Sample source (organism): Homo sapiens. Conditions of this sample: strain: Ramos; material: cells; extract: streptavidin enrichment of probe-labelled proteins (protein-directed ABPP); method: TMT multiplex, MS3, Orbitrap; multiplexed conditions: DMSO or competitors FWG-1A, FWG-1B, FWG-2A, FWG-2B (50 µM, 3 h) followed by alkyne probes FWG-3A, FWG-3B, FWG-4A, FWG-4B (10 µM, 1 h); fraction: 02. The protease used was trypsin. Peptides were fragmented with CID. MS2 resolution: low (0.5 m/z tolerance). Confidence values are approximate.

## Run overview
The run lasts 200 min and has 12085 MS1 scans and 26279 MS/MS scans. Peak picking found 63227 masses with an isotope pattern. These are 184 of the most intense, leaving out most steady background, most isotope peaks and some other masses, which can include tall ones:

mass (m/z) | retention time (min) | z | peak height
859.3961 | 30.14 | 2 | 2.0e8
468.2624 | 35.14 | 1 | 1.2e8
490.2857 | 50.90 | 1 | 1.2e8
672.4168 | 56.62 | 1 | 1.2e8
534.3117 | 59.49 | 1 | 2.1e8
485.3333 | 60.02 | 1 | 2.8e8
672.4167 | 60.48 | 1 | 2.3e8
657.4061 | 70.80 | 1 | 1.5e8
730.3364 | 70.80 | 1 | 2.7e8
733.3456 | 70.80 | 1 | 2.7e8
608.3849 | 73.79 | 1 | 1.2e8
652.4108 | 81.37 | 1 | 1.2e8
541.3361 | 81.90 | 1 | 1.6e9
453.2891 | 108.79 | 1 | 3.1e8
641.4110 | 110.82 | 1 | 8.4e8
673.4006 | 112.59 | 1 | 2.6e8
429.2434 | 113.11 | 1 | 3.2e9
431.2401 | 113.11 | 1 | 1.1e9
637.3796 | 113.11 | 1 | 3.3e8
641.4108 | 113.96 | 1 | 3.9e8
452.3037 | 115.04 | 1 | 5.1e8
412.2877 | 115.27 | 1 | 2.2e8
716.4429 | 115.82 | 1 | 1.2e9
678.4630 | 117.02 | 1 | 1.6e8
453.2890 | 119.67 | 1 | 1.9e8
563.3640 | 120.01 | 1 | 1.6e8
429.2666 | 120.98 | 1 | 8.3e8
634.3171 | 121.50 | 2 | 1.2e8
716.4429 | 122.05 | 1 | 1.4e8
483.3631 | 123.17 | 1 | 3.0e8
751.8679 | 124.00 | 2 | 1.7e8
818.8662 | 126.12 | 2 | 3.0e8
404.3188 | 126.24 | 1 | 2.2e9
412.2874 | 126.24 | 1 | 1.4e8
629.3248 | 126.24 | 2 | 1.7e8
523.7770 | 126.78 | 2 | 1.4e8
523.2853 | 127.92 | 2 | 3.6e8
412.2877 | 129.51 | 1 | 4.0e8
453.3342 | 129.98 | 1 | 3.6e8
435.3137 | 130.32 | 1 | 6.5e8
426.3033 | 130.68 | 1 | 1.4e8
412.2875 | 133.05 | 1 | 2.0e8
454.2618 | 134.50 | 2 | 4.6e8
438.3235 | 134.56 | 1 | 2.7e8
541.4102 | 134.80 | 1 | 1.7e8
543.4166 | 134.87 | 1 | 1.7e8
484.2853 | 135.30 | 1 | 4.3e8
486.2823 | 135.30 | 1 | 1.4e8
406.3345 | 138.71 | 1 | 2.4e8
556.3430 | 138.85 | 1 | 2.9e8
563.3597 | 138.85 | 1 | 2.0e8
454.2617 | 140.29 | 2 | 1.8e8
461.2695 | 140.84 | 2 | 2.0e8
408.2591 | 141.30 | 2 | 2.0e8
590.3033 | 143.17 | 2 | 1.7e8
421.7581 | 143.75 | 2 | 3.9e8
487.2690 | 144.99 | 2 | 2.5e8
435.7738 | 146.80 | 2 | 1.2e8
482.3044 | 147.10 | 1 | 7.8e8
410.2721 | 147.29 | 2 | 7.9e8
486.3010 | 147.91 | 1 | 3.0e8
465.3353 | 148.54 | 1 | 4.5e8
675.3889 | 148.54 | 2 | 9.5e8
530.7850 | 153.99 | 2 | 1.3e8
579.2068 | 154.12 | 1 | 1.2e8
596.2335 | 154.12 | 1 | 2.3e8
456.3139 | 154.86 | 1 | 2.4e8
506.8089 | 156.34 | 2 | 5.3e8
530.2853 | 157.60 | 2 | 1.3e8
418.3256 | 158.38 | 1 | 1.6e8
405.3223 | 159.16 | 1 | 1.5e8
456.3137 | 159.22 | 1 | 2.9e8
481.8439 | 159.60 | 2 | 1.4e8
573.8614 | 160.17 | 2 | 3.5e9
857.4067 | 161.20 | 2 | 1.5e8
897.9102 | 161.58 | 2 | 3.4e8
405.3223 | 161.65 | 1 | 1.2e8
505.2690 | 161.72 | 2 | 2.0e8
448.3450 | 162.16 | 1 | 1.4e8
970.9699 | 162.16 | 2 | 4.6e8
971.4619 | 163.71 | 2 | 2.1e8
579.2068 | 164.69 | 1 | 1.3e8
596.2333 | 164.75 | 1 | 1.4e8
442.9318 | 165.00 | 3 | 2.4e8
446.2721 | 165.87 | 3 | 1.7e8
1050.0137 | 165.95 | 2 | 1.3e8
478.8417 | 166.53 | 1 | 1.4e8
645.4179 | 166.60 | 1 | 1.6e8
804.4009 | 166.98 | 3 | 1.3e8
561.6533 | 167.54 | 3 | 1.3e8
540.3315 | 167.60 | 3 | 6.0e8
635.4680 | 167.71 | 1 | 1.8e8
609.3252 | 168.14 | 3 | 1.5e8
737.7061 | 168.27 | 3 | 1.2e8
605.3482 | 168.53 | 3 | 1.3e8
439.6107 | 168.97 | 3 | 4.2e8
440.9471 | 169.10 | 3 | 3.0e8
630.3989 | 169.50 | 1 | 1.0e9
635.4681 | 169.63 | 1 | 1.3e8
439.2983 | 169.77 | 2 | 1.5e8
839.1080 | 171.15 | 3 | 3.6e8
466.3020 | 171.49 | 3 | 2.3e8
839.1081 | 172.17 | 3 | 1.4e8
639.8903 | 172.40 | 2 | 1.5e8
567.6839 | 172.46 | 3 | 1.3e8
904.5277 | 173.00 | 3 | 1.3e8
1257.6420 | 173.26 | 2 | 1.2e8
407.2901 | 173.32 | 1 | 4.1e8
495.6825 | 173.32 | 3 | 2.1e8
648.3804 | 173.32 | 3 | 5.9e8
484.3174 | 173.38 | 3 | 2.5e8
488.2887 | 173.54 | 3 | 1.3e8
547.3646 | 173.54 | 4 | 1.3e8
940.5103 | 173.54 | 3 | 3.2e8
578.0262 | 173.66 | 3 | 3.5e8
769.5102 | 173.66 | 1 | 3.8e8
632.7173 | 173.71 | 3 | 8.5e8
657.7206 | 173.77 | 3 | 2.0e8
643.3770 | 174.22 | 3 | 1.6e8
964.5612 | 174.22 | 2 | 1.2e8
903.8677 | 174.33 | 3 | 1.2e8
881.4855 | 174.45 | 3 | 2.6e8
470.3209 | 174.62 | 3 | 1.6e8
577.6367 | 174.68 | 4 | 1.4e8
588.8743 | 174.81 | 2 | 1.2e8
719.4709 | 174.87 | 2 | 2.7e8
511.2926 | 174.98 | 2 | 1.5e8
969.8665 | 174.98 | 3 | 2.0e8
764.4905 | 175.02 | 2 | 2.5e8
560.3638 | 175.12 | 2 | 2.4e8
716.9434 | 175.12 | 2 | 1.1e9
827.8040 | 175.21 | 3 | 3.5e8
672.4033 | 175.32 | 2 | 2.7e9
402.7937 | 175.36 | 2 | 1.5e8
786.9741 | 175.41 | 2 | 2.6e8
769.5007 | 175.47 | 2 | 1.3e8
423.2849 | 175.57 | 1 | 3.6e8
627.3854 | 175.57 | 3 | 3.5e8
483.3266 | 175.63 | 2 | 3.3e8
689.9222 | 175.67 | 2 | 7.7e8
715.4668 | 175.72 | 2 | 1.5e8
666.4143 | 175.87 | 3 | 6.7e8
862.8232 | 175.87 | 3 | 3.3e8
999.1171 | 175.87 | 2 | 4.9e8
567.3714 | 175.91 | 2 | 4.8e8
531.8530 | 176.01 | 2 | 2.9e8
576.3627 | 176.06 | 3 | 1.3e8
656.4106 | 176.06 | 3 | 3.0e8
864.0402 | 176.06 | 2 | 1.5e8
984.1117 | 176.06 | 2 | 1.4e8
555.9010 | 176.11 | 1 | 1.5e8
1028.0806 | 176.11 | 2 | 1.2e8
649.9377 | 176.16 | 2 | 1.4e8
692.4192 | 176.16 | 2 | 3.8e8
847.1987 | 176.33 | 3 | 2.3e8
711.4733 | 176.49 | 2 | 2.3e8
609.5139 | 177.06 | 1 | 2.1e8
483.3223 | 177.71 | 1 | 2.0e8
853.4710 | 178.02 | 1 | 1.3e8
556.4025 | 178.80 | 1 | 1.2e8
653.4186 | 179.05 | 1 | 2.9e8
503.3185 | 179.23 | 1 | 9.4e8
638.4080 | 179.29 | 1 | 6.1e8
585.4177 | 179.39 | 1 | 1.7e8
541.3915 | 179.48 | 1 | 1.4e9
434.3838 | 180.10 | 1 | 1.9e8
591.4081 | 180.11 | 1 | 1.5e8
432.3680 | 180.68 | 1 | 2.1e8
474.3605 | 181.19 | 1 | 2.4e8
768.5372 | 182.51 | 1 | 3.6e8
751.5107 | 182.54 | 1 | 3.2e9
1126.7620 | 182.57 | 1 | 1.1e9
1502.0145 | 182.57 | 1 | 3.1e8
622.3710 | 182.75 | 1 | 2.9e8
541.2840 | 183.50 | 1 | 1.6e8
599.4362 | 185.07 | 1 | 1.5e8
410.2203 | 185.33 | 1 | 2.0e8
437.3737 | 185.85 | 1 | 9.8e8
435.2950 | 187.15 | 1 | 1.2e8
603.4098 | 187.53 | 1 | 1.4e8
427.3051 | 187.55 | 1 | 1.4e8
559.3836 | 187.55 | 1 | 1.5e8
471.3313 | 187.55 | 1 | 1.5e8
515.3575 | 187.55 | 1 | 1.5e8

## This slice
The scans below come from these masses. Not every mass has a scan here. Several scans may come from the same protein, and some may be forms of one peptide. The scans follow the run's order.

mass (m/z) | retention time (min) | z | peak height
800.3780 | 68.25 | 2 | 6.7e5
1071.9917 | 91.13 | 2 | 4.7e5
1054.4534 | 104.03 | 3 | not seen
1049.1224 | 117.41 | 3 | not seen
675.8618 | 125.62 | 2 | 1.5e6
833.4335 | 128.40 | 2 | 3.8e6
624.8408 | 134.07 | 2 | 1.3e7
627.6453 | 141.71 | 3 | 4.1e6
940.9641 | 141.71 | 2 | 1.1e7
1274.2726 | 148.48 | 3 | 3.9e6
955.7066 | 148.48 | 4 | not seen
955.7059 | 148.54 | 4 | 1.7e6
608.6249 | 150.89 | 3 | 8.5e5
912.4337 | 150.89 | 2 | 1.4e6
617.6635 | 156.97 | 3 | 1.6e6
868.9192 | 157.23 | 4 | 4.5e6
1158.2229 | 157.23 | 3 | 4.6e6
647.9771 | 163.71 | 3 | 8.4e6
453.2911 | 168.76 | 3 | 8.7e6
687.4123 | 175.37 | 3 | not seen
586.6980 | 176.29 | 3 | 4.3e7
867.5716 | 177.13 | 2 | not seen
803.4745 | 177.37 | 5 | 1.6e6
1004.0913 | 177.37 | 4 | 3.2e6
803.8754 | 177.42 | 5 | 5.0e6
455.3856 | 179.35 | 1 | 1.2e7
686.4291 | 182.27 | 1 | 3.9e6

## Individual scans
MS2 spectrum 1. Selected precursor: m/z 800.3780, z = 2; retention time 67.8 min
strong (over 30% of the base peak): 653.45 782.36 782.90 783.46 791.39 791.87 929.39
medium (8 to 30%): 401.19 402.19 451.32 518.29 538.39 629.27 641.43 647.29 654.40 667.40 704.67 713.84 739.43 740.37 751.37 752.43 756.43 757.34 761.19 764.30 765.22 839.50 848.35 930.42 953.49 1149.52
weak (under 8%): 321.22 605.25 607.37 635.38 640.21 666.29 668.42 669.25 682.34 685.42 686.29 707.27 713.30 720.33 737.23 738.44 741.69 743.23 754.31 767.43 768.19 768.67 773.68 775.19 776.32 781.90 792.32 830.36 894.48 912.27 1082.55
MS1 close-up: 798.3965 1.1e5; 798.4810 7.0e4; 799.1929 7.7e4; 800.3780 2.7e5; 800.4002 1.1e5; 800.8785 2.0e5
Peak annotations:
451.32 → y1
518.29 → b4
538.39 → y2
629.27 → b5-H2O
635.38 → y3-H2O
647.29 → b5
653.45 → y3
654.40 → y3 M+1
713.84 → y10^2+
743.23 → b6-H2O
752.43 → y4
761.19 → b6
791.39 → precursor-H2O^2+
830.36 → b7-H2O
839.50 → y5
848.35 → b7
929.39 → b8-H2O
953.49 → y6
1082.55 → y7
1149.52 → b10
Best match: (ac)-MENTENSVDSK(tmtpro) (0.99)
Source protein: Caspase-3 (CASP3, P42574)

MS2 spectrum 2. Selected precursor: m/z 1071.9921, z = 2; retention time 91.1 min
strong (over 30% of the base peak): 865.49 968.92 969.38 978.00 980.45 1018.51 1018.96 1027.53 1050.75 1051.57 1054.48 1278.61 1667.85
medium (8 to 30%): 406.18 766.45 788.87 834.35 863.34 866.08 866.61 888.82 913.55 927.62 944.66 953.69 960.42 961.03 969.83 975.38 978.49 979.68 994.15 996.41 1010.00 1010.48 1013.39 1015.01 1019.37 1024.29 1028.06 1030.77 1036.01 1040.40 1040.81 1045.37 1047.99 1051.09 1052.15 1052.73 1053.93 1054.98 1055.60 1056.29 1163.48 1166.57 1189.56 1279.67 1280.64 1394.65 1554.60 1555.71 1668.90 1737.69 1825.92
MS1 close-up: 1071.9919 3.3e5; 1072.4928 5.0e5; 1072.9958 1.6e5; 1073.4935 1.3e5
Peak annotations:
406.18 → b1
766.45 → b5
863.34 → y8
865.49 → b6
960.42 → y9-NH3
980.45 → b7
1051.57 → b8
1163.48 → y11
1166.57 → b9
1278.61 → y12
1279.67 → y12 M+1
1280.64 → b10
1394.65 → b11
1554.60 → b12
1555.71 → b12 M+1
1667.85 → b13
1668.90 → b13 M+1
1737.69 → y17
1825.92 → b15
Best match: (tmtpro)-TSASDVDADNNC(cam)LGTEVA (0.99)
Source protein: Semaphorin-4A (SEMA4A, Q9H3S1)

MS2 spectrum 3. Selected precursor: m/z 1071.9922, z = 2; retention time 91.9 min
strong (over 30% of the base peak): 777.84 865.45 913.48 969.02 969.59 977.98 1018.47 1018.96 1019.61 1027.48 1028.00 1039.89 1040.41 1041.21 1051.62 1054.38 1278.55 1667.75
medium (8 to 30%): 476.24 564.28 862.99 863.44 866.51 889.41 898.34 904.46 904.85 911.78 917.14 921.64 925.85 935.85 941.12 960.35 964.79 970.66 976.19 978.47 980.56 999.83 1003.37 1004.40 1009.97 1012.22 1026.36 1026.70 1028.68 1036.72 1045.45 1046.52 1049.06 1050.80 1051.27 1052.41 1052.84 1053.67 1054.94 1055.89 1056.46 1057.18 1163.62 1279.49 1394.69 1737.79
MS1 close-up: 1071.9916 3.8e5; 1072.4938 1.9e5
Same precursor as scan 2. Shared peaks include that scan's b7, b8, b11, b13, y8, y11, y12 and y17.
Peak annotations:
476.24 → y5
564.28 → b3
863.44 → y8
865.45 → b6
866.51 → b6 M+1
960.35 → y9-NH3
980.56 → b7
1051.62 → b8
1163.62 → y11
1278.55 → y12
1279.49 → y12 M+1
1394.69 → b11
1667.75 → b13
1737.79 → y17
Best match: (tmtpro)-TSASDVDADNNC(cam)LGTEVA (0.90)
Source protein: Semaphorin-4A (SEMA4A, Q9H3S1)

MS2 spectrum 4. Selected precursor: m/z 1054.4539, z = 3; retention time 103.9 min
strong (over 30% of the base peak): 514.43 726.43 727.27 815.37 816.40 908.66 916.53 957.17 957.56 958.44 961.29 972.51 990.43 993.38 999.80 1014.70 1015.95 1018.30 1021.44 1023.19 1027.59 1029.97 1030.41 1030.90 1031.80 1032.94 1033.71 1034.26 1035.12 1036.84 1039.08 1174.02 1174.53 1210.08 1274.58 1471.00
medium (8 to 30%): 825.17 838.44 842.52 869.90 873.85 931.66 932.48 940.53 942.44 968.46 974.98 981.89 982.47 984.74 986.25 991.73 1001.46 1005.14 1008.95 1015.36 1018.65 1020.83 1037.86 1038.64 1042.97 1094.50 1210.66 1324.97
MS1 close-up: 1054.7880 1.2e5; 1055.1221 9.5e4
Peak annotations:
514.43 → b5
815.37 → b8
816.40 → b8 M+1
842.52 → y4
873.85 → y14^2+
957.56 → y5
981.89 → y16^2+
1014.70 → y6
1030.41 → y17^2+
1174.02 → y19^2+
1324.97 → y22^2+
Best match: (ac)-ATAVETEAC(cam)QPTDASWESGGGGDDEM(ox)K(tmtpro) (0.90)
Source protein: Protein TASOR (TASOR, Q9UK61)

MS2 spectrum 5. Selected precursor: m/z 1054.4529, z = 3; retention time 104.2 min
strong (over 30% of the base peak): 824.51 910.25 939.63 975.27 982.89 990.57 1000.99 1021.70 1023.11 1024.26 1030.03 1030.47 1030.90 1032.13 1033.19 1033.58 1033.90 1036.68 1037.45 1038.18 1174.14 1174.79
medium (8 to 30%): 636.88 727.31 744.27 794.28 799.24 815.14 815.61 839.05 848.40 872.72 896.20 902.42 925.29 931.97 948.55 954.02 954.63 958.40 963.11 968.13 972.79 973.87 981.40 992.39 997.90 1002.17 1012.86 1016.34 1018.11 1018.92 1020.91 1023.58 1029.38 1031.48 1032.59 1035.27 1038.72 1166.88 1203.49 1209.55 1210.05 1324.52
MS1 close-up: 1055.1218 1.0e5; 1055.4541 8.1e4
Same precursor as scan 4 and at about the same time. The peaks in common include scan 4's y16^2+, y17^2+, y19^2+ and y22^2+.
Peak annotations:
636.88 → y10^2+
727.31 → y3
744.27 → b7 or b14^2+
975.27 → b9
981.40 → y16^2+
1030.03 → y17^2+
1174.14 → y19^2+
1324.52 → y22^2+
Best match: (ac)-ATAVETEAC(cam)QPTDASWESGGGGDDEM(ox)K(tmtpro) (0.90)
Source protein: Protein TASOR (TASOR, Q9UK61)

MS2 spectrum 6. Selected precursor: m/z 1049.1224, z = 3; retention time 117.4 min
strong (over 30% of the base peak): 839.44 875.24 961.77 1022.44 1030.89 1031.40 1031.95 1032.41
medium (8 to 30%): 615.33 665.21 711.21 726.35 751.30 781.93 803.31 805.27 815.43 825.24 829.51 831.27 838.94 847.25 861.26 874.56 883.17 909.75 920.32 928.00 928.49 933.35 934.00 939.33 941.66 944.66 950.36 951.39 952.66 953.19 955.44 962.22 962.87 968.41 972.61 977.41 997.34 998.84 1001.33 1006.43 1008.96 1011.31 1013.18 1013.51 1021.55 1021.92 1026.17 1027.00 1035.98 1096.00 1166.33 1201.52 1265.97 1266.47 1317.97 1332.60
Against scan 4, the neutral mass is about 15.99 Da lighter. The peaks in common include scan 4's b8. Moved by the same mass, divided by the ion's charge: that scan's y5 to 941.66, y17^2+ to 1022.44, y19^2+ to 1166.33.
Peak annotations:
615.33 → b6
726.35 → b7-H2O
815.43 → b8
941.66 → y5
1022.44 → y17^2+
1166.33 → y19^2+
1201.52 → y20^2+
Best match: (ac)-ATAVETEAC(cam)QPTDASWESGGGGDDEMK(tmtpro) (0.90)
Source protein: Protein TASOR (TASOR, Q9UK61)

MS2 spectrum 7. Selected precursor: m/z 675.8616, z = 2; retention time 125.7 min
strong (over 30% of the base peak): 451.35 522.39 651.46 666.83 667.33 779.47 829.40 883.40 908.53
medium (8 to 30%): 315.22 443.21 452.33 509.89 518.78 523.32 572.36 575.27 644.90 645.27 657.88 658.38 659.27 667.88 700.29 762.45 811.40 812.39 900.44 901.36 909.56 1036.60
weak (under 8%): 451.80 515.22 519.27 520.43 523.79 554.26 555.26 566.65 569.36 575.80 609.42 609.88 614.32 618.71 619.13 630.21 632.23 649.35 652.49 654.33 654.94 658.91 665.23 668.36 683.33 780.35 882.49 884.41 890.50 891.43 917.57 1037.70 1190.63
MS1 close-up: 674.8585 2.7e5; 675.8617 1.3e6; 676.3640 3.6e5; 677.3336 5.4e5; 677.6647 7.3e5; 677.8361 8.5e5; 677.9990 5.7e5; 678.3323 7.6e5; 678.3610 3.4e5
Peak annotations:
315.22 → b3
443.21 → b4
451.35 → y1
509.89 → y6-H2O^2+
518.78 → y6^2+
522.39 → y2
523.32 → y2 M+1
554.26 → b5-H2O
555.26 → b5-NH3
572.36 → b5
575.27 → y7^2+
651.46 → y3
652.49 → y3 M+1
667.33 → precursor-H2O^2+
683.33 → b6-NH3
700.29 → b6
762.45 → y4-NH3
779.47 → y4
780.35 → y4 M+1
811.40 → b7-H2O
812.39 → b7-NH3
829.40 → b7
882.49 → b8-H2O
883.40 → b8-NH3
884.41 → b8-NH3 M+1
890.50 → y5-H2O
900.44 → b8
901.36 → b8 M+1
908.53 → y5
909.56 → y5 M+1
1036.60 → y6
1037.70 → y6 M+1
Best match: NSLQEQEAK(tmtpro) (0.99)
Source protein: Ubiquitin carboxyl-terminal hydrolase 34 (USP34, Q70CQ2)

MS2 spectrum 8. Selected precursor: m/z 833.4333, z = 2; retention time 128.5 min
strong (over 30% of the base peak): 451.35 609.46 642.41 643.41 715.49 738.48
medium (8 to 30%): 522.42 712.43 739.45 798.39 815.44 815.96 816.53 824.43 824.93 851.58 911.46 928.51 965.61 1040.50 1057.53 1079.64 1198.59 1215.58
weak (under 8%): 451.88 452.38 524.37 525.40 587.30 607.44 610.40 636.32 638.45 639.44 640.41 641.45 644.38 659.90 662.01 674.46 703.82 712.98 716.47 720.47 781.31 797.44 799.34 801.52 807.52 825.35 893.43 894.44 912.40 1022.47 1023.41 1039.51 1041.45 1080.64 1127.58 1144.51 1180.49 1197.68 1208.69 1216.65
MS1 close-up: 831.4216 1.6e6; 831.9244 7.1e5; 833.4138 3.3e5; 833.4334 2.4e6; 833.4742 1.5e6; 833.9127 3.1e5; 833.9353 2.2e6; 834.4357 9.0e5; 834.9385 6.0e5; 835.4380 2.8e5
Peak annotations:
451.35 → y1
522.42 → y2
587.30 → b5
609.46 → y3
610.40 → y3 M+1
712.43 → y10^2+
720.47 → y4-H2O
738.48 → y4
739.45 → y4 M+1
797.44 → b7-H2O
798.39 → b7-NH3
799.34 → b7-NH3 M+1
815.44 → b7
824.43 → precursor-H2O^2+
851.58 → y5
911.46 → b8-NH3
912.40 → b8-NH3 M+1
928.51 → b8
965.61 → y6
1039.51 → b9-H2O
1040.50 → b9-NH3
1041.45 → b9-NH3 M+1
1057.53 → b9
1079.64 → y7
1080.64 → y7 M+1
1127.58 → b10-NH3
1144.51 → b10
1197.68 → b11-H2O
1198.59 → b11-NH3
1208.69 → y8
1215.58 → b11
1216.65 → b11 M+1
Best match: IETNENNLESAK(tmtpro) (0.99)
Source protein: Cytoskeleton-associated protein 4 (CKAP4, Q07065)

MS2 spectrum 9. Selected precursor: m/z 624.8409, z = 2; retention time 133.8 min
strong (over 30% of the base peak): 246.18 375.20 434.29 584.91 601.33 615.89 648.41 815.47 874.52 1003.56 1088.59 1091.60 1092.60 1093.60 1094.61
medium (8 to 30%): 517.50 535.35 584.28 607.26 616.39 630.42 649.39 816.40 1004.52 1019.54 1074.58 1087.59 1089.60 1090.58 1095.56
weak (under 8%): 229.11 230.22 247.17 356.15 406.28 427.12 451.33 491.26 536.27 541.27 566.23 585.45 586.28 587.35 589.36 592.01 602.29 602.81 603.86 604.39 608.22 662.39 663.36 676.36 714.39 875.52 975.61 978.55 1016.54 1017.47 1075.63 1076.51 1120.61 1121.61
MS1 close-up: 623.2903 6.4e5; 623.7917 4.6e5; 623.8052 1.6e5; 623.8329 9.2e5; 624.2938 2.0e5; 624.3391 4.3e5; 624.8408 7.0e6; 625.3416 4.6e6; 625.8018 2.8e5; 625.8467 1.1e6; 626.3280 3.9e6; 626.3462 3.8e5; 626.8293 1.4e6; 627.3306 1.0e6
Peak annotations:
229.11 → y2-NH3
246.18 → y2
375.20 → y3
406.28 → a1
434.29 → b1
535.35 → b2
536.27 → b2 M+1
584.28 → y5-NH3
601.33 → y5
602.29 → y5 M+1
615.89 → precursor-H2O^2+
630.42 → b3-H2O
648.41 → b3
649.39 → b3 M+1
714.39 → y6
815.47 → y7
816.40 → y7 M+1
874.52 → b5
875.52 → b5 M+1
975.61 → a6
1003.56 → b6
1004.52 → b6 M+1
1074.58 → b7
1075.63 → b7 M+1
Best match: (tmtpro)-ETIPEEAR (0.99)
Source protein: B-cell lymphoma 6 protein (BCL6, P41182)

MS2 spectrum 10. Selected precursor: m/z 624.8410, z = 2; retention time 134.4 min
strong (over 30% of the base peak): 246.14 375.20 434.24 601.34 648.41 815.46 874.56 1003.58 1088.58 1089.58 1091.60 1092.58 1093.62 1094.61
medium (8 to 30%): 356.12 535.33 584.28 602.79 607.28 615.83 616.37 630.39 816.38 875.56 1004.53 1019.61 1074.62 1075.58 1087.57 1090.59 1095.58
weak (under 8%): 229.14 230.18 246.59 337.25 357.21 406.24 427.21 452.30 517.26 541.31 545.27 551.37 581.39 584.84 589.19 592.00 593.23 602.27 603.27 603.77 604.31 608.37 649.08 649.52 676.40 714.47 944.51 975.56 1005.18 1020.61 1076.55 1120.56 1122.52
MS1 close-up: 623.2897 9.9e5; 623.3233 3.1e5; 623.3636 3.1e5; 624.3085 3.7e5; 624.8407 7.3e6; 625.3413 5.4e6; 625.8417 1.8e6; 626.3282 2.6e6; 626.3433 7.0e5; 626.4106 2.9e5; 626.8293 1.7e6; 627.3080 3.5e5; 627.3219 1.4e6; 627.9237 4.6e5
Same precursor as scan 9. Shared peaks include scan 9's b5, b6, b7, y2, y3, y5, y6 and y7.
Peak annotations:
229.14 → y2-NH3
246.14 → y2
375.20 → y3
406.24 → a1
434.24 → b1
517.26 → b2-H2O
535.33 → b2
584.28 → y5-NH3
601.34 → y5
602.27 → y5 M+1
615.83 → precursor-H2O^2+
630.39 → b3-H2O
648.41 → b3
714.47 → y6
815.46 → y7
816.38 → y7 M+1
874.56 → b5
875.56 → b5 M+1
975.56 → a6
1003.58 → b6
1004.53 → b6 M+1
1074.62 → b7
1075.58 → b7 M+1
Best match: (tmtpro)-ETIPEEAR (0.99)
Source protein: B-cell lymphoma 6 protein (BCL6, P41182)

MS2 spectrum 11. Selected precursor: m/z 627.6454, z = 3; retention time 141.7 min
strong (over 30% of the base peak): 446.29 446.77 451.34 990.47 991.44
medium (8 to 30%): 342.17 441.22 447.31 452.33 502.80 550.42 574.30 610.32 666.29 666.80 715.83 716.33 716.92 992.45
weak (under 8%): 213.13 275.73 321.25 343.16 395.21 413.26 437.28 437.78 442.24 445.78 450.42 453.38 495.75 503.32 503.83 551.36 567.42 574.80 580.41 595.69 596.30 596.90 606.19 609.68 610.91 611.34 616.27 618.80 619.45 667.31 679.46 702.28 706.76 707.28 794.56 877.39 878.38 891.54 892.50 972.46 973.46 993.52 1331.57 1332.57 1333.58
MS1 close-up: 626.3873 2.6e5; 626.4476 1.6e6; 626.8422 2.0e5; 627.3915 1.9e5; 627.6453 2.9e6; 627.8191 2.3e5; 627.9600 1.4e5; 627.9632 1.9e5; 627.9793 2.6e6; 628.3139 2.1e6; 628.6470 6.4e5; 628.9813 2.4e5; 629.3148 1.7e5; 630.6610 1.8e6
Peak annotations:
275.73 → y2^2+
446.29 → y5^2+
451.34 → y1
452.33 → y1 M+1
502.80 → y6^2+
550.42 → y2
551.36 → y2 M+1
666.29 → b13^2+
679.46 → y3
706.76 → b14-H2O^2+
715.83 → b14^2+
794.56 → y4
877.39 → b9
878.38 → b9 M+1
891.54 → y5
892.50 → y5 M+1
972.46 → b10-H2O
973.46 → b10-H2O M+1
990.47 → b10
991.44 → b10 M+1
1331.57 → b13
1332.57 → b13 M+1
Best match: LASGC(cam)DGSEIPDEVK(tmtpro) (0.99)
Source protein: STE20/SPS1-related proline-alanine-rich protein kinase (STK39, Q9UEW8)

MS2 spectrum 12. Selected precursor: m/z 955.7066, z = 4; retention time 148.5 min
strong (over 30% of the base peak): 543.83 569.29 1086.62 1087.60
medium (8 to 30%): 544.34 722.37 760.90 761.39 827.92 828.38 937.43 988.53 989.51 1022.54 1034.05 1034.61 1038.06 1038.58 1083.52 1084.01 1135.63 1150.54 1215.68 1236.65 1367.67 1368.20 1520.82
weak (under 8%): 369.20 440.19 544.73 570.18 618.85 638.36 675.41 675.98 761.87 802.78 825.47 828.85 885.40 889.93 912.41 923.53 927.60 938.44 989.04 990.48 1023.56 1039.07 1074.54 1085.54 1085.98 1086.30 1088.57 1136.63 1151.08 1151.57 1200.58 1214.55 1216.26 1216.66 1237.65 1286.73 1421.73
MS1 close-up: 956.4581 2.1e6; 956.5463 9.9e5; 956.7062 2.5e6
Peak annotations:
543.83 → y10^2+
675.41 → b4-H2O
722.37 → y6
760.90 → b12^2+
828.38 → y16^2+
923.53 → b6
989.51 → y9
990.48 → y9 M+1
1022.54 → b7
1023.56 → b7 M+1
1034.05 → b16^2+
1074.54 → b17-H2O^2+
1083.52 → b17^2+
1086.30 → y20^2+
1086.62 → y10
1087.60 → y10 M+1
1135.63 → b8
1136.63 → b8 M+1
1150.54 → y21^2+
1215.68 → y11
1236.65 → b9
1237.65 → b9 M+1
1286.73 → y12
1367.67 → b23^2+
1421.73 → b11
1520.82 → b12
Best match: (tmtpro)-GTTEDDVLTGQVEEQC(cam)VPAAEAEPPAVSETTER (0.90)
Source protein: Protein TASOR (TASOR, Q9UK61)

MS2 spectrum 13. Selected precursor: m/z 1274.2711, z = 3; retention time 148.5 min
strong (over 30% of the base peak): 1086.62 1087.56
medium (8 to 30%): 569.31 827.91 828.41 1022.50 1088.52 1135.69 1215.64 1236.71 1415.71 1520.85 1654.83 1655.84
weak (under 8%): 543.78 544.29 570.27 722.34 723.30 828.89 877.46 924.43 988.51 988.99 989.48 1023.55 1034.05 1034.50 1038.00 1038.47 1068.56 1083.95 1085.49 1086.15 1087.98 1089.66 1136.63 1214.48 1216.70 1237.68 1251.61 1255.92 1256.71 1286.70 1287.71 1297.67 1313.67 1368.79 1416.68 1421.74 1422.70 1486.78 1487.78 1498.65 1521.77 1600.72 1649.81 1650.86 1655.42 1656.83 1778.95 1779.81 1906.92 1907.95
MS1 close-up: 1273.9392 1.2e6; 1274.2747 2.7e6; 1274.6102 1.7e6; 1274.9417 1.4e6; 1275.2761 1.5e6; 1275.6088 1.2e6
Peak annotations:
543.78 → y10^2+
722.34 → y6
723.30 → y6 M+1
827.91 → y16^2+
877.46 → y17^2+
989.48 → y9
1022.50 → b7
1023.55 → b7 M+1
1034.05 → b16^2+
1068.56 → y10-H2O
1086.15 → y20^2+
1086.62 → y10
1087.56 → y10 M+1
1135.69 → b8
1136.63 → b8 M+1
1215.64 → y11
1216.70 → y11 M+1
1236.71 → b9
1237.68 → b9 M+1
1286.70 → y12
1287.71 → y12 M+1
1415.71 → y13
1416.68 → y13 M+1
1421.74 → b11
1422.70 → b11 M+1
1486.78 → y14
1487.78 → y14 M+1
1520.85 → b12
1521.77 → b12 M+1
1649.81 → b13
1650.86 → b13 M+1
1654.83 → y16
1778.95 → b14
1779.81 → b14 M+1
1906.92 → b15
1907.95 → b15 M+1
Best match: (tmtpro)-GTTEDDVLTGQVEEQC(cam)VPAAEAEPPAVSETTER via the M+1 peak (0.85); or (tmtpro)-GTTEDDVLTGQ(deam)VEEQC(cam)VPAAEAEPPAVSETTER (0.05)
Deamidation and a 13C precursor both add about 1 Da.
Source protein: Protein TASOR (TASOR, Q9UK61)

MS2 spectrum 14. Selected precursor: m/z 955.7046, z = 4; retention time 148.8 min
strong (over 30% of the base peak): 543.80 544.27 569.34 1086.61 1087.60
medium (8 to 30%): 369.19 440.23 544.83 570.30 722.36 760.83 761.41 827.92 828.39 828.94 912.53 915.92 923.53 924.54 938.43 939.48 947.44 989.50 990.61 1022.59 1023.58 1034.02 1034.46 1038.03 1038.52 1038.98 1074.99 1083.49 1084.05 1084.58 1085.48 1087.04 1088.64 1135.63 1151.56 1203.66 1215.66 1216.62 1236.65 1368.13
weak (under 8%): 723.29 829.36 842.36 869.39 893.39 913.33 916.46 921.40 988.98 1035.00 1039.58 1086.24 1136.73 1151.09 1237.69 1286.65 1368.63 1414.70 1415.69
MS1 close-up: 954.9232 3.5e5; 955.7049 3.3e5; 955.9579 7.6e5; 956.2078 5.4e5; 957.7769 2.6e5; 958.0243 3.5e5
The same precursor as scan 12 and at about the same time. Recurring here: that scan's b17^2+, y6, y9, y10, y10^2+, y11, y12 and y16^2+.
Peak annotations:
543.80 → y10^2+
722.36 → y6
723.29 → y6 M+1
828.39 → y16^2+
923.53 → b6
989.50 → y9
990.61 → y9 M+1
1022.59 → b7
1034.02 → b16^2+
1083.49 → b17^2+
1086.61 → y10
1135.63 → b8
1136.73 → b8 M+1
1215.66 → y11
1236.65 → b9
1237.69 → b9 M+1
1286.65 → y12
1415.69 → y13
Best match: (tmtpro)-GTTEDDVLTGQVEEQC(cam)VPAAEAEPPAVSETTER (0.90)
Source protein: Protein TASOR (TASOR, Q9UK61)

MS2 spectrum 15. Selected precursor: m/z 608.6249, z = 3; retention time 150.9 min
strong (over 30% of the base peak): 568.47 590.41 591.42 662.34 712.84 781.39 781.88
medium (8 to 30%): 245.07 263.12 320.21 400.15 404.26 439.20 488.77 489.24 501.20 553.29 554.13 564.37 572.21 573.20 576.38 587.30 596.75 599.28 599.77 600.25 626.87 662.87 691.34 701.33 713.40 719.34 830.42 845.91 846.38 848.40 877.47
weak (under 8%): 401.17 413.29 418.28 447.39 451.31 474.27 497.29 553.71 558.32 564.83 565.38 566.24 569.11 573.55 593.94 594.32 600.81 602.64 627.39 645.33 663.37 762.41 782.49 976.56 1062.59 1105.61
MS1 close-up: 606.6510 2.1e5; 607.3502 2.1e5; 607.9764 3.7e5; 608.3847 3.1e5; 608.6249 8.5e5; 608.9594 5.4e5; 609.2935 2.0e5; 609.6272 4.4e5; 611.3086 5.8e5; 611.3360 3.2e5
Peak annotations:
245.07 → y2-H2O
263.12 → y2
400.15 → y3
401.17 → y3 M+1
404.26 → b1
439.20 → b6^2+
474.27 → y8^2+
488.77 → b7^2+
501.20 → y4
553.29 → b8^2+
558.32 → y10-H2O^2+
572.21 → y5
602.64 → precursor-H2O^3+
626.87 → b9^2+
662.34 → b10^2+
691.34 → b4
701.33 → y6-H2O
712.84 → b11^2+
719.34 → y6
762.41 → b5
781.39 → b12^2+
845.91 → b13^2+
848.40 → y7
877.47 → b6
976.56 → b7
1062.59 → y9
1105.61 → b8
Best match: (tmtpro)-VTGEADVEFATHED (0.99)
Source protein: Heterogeneous nuclear ribonucleoprotein H (HNRNPH1, P31943) (or a close relative)

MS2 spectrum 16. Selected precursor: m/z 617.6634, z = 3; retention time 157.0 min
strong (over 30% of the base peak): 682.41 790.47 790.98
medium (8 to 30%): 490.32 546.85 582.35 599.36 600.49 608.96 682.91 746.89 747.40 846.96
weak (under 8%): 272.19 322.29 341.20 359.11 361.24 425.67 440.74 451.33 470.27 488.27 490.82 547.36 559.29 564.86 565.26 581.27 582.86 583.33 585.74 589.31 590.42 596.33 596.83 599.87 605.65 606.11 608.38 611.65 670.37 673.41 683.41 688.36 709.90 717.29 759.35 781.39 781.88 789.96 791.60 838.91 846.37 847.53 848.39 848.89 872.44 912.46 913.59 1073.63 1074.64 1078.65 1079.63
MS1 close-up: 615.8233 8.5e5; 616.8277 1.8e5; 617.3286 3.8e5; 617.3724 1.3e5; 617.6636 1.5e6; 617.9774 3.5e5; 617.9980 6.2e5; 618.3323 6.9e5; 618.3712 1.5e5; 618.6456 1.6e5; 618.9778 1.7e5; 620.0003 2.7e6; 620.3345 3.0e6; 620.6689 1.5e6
Peak annotations:
272.19 → b3
341.20 → b4-H2O
359.11 → b4
470.27 → b5-H2O
488.27 → b5
490.32 → y5^2+
546.85 → y6^2+
582.35 → y7^2+
599.36 → b6-H2O
608.96 → y8-H2O^2+
682.41 → y9^2+
688.36 → b7
746.89 → y10^2+
759.35 → b8
790.47 → y11^2+
846.96 → y12^2+
872.44 → b9
Best match: TGISEEAAIEENK(tmtpro)R (0.99)
Source protein: Telomere-associated protein RIF1 (RIF1, Q5UIP0)

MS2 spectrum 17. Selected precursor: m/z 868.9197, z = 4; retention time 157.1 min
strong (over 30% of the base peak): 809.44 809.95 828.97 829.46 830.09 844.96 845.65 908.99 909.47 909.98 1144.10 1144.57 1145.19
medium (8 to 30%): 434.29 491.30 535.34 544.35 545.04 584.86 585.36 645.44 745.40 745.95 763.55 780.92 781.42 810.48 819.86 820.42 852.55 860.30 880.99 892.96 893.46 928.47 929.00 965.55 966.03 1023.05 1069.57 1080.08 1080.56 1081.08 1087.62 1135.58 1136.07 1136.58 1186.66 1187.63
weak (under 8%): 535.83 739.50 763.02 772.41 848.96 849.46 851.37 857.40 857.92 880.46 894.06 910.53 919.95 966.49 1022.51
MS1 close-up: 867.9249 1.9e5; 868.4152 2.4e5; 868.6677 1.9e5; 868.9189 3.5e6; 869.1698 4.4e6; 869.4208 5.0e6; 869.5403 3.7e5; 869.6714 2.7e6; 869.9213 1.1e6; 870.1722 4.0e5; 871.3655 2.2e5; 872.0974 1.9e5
Peak annotations:
434.29 → b1
491.30 → b2
645.44 → b4
745.40 → y9^2+
780.92 → y10^2+
809.44 → y11^2+
828.97 → b13^2+
844.96 → y12^2+
845.65 → y4
857.40 → b14^2+
880.46 → y13^2+
892.96 → b15^2+
908.99 → y14^2+
928.47 → b16^2+
965.55 → y15^2+
1022.51 → y16^2+
1069.57 → b8-H2O
1080.08 → y17^2+
1087.62 → b8
1144.10 → y18^2+
1186.66 → b9
1187.63 → b9 M+1
Best match: (tmtpro)-EGPGPEDTVQDNLGAAGAEEEQEEHQK(tmtpro) (0.99)
Source protein: Lymphocyte-specific protein 1 (LSP1, P33241)

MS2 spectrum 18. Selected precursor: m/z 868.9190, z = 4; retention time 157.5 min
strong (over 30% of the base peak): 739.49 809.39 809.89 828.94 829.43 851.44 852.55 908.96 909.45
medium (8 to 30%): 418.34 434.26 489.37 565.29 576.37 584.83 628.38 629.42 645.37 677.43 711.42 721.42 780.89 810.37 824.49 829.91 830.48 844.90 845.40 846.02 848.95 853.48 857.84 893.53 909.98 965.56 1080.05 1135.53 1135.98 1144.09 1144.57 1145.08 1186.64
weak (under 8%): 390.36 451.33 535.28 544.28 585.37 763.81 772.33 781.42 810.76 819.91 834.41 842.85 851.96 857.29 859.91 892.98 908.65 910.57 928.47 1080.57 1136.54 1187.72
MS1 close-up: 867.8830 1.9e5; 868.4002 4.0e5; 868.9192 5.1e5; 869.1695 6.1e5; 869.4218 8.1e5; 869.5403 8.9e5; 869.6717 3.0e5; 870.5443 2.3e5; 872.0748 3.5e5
Same precursor as scan 17 and at about the same time. The peaks in common include that scan's y4, y10^2+, y11^2+, y12^2+, y14^2+, y15^2+, y17^2+ and y18^2+.
Peak annotations:
434.26 → b1
451.33 → y1
645.37 → b4
780.89 → y10^2+
809.89 → y11^2+
819.91 → b13-H2O^2+
828.94 → b13^2+
844.90 → y12^2+
845.40 → y4
857.84 → b14^2+
892.98 → b15^2+
908.96 → y14^2+
928.47 → b16^2+
965.56 → y15^2+
1080.05 → y17^2+
1144.09 → y18^2+
1186.64 → b9
1187.72 → b9 M+1
Best match: (tmtpro)-EGPGPEDTVQDNLGAAGAEEEQEEHQK(tmtpro) (0.90)
Source protein: Lymphocyte-specific protein 1 (LSP1, P33241)

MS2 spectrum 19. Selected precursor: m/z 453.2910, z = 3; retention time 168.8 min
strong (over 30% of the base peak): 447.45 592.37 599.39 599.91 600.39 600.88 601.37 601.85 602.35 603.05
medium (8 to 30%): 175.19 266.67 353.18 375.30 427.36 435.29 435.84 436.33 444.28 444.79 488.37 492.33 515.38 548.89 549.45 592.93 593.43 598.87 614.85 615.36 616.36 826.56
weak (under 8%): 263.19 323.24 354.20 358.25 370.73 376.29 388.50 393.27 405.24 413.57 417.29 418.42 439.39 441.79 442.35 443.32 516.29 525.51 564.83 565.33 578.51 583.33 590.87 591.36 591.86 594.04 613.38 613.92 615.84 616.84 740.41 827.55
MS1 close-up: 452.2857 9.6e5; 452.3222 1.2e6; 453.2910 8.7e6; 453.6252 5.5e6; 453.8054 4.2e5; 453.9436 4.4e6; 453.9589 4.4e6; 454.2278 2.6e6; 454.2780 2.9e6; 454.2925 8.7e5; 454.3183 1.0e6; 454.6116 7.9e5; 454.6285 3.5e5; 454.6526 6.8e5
Peak annotations:
175.19 → y1
266.67 → b2^2+
358.25 → y3-NH3
375.30 → y3
435.84 → b5^2+
447.45 → precursor-H2O^3+
488.37 → y4
515.38 → b2-NH3
516.29 → b2-NH3 M+1
548.89 → b7^2+
592.37 → b8^2+
601.37 → y5 or a3
826.56 → y7
827.55 → y7 M+1
Best match: (tmtpro)-ARPQLILSR (0.99)
Source protein: Polynucleotide 5'-hydroxyl-kinase NOL9 (NOL9, Q5SY16)

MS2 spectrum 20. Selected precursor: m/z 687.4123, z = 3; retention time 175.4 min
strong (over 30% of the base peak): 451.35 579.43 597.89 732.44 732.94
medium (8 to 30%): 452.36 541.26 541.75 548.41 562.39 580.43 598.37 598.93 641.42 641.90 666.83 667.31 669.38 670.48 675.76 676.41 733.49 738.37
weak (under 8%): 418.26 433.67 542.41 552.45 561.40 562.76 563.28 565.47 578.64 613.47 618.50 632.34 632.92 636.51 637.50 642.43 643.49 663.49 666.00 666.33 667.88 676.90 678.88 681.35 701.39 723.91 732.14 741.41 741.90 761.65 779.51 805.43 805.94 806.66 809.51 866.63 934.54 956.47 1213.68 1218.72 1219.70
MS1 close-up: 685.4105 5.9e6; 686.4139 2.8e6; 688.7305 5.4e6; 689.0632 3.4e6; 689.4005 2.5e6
Peak annotations:
418.26 → b1
451.35 → y1
452.36 → y1 M+1
541.26 → b7^2+
561.40 → y2-H2O
562.39 → y2-NH3
579.43 → y2
580.43 → y2 M+1
597.89 → b8^2+
618.50 → b3
641.42 → b9^2+
669.38 → y9-H2O^2+
732.44 → b11-H2O^2+
779.51 → y4
806.66 → b5
866.63 → y5
934.54 → b6
Best match: (tmtpro)-LSISTQFLSSLQK(tmtpro) (0.99)
Source protein: WD repeat-containing protein 62 (WDR62, O43379)

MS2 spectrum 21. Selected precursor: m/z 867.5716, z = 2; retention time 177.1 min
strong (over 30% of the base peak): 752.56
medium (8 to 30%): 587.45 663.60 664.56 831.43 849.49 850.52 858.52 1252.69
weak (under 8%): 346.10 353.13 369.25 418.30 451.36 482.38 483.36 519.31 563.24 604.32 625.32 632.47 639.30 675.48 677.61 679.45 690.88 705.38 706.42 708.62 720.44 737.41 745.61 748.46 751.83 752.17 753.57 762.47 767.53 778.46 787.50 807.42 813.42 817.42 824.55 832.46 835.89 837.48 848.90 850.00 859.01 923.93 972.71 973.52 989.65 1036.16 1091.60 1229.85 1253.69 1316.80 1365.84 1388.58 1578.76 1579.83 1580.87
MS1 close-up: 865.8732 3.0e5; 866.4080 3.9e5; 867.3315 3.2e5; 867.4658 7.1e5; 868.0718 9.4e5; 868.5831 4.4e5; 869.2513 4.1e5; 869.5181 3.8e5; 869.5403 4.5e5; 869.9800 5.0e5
Peak annotations:
604.32 → a3
762.47 → y4
Best match: (tmtpro)-LTLILNPLTK(tmtpro) (0.90)
Source protein: NADH-ubiquinone oxidoreductase chain 4 (MT-ND4, P03905)

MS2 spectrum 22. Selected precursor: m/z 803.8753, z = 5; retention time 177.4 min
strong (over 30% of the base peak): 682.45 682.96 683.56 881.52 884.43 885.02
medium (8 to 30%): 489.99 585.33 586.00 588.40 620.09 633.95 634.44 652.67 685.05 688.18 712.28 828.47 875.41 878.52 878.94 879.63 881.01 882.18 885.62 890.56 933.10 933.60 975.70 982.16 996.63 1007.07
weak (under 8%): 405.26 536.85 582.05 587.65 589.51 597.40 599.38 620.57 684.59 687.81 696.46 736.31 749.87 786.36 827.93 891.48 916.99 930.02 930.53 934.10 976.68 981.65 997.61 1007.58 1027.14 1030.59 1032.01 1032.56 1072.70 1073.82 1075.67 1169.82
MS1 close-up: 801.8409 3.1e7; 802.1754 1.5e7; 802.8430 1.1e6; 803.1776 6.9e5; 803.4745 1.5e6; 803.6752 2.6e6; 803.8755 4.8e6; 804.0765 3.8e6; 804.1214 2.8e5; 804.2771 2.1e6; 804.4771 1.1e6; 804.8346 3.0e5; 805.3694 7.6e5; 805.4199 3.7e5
Peak annotations:
536.85 → y10^2+
585.33 → y11^2+
588.40 → b3
589.51 → b3 M+1
597.40 → y5
633.95 → y12^2+
682.45 → y13^2+
878.52 → y8
881.01 → b14^2+
885.02 → y17^2+
933.10 → y18^2+
975.70 → y9
976.68 → y9 M+1
981.65 → y19^2+
996.63 → b7
997.61 → b7 M+1
1072.70 → y10
1073.82 → y10 M+1
1169.82 → y11
Best match: (tmtpro)-AVLPPTLPQPASHFPPPPPPPPLPPPPPPLAPVLLR via the M+2 peak (0.85)
Source protein: Proline-rich protein 11 (PRR11, Q96HE9)

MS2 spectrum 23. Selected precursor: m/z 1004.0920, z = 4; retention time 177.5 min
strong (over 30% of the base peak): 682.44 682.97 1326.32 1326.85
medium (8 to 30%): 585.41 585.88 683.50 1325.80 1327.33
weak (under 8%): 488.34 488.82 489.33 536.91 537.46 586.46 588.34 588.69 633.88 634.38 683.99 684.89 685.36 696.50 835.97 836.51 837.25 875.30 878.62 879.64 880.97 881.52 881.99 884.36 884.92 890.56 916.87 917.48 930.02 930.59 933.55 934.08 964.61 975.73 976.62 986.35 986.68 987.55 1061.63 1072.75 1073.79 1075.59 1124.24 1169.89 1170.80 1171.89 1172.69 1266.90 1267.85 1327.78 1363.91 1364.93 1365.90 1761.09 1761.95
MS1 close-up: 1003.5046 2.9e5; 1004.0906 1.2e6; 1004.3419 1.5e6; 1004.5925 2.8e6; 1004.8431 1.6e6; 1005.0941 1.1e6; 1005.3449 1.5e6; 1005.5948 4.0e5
Peak annotations:
488.34 → y9^2+
536.91 → y10^2+
585.41 → y11^2+
588.34 → b3
682.44 → y13^2+
878.62 → y8
975.73 → y9
976.62 → y9 M+1
1072.75 → y10
1073.79 → y10 M+1
1169.89 → y11
1170.80 → y11 M+1
1266.90 → y12
1267.85 → y12 M+1
1325.80 → b23^2+
1363.91 → y13
1761.09 → b14
Best match: (tmtpro)-AVLPPTLPQPASHFPPPPPPPPLPPPPPPLAPVLLR (0.90)
Source protein: Proline-rich protein 11 (PRR11, Q96HE9)

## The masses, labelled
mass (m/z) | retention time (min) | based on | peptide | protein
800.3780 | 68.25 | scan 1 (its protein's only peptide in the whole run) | (ac)-MENTENSVDSK(tmtpro) | CASP3 (rests on one peptide)
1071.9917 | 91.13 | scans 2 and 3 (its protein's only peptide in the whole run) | (tmtpro)-TSASDVDADNNC(cam)LGTEVA | SEMA4A (rests on one peptide)
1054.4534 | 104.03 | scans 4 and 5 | (ac)-ATAVETEAC(cam)QPTDASWESGGGGDDEM(ox)K(tmtpro) | TASOR
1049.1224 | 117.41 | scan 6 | (ac)-ATAVETEAC(cam)QPTDASWESGGGGDDEMK(tmtpro) | TASOR
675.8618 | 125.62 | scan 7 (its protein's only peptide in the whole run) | NSLQEQEAK(tmtpro) | USP34 (rests on one peptide)
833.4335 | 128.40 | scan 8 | IETNENNLESAK(tmtpro) | CKAP4
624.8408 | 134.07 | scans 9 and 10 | (tmtpro)-ETIPEEAR | BCL6
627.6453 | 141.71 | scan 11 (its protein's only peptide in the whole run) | LASGC(cam)DGSEIPDEVK(tmtpro) | STK39 (rests on one peptide)
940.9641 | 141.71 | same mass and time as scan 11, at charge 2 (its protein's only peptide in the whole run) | LASGC(cam)DGSEIPDEVK(tmtpro) | STK39 (rests on one peptide)
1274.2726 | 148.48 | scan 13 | (tmtpro)-GTTEDDVLTGQVEEQC(cam)VPAAEAEPPAVSETTER via the M+1 peak | TASOR
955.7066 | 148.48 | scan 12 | (tmtpro)-GTTEDDVLTGQVEEQC(cam)VPAAEAEPPAVSETTER | TASOR
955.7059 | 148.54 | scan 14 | (tmtpro)-GTTEDDVLTGQVEEQC(cam)VPAAEAEPPAVSETTER | TASOR
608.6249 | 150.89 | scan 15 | (tmtpro)-VTGEADVEFATHED | HNRNPH1 (or a close relative)
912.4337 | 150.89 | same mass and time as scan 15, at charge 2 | (tmtpro)-VTGEADVEFATHED | HNRNPH1 (or a close relative)
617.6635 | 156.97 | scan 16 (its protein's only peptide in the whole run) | TGISEEAAIEENK(tmtpro)R | RIF1 (rests on one peptide)
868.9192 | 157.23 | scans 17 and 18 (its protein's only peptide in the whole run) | (tmtpro)-EGPGPEDTVQDNLGAAGAEEEQEEHQK(tmtpro) | LSP1 (rests on one peptide)
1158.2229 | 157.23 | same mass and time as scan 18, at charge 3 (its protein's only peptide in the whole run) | (tmtpro)-EGPGPEDTVQDNLGAAGAEEEQEEHQK(tmtpro) | LSP1 (rests on one peptide)
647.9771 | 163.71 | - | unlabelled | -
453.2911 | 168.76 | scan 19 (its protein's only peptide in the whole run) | (tmtpro)-ARPQLILSR | NOL9 (rests on one peptide)
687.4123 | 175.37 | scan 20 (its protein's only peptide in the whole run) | (tmtpro)-LSISTQFLSSLQK(tmtpro) | WDR62 (rests on one peptide)
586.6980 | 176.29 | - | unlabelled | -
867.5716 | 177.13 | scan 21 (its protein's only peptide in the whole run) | (tmtpro)-LTLILNPLTK(tmtpro) | MT-ND4 (rests on one peptide)
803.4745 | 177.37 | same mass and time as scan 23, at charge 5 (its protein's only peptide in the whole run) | (tmtpro)-AVLPPTLPQPASHFPPPPPPPPLPPPPPPLAPVLLR | PRR11 (rests on one peptide)
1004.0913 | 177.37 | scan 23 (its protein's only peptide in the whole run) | (tmtpro)-AVLPPTLPQPASHFPPPPPPPPLPPPPPPLAPVLLR | PRR11 (rests on one peptide)
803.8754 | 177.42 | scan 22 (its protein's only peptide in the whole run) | (tmtpro)-AVLPPTLPQPASHFPPPPPPPPLPPPPPPLAPVLLR via the M+2 peak | PRR11 (rests on one peptide)
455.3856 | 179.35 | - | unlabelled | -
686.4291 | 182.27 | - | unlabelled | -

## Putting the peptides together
- Scans 4, 5, 6, 12, 13 and 14: 2 peptides of Protein TASOR (TASOR, Q9UK61). These scans cover residues 2-28 and 987-1019 of its 1670 residues.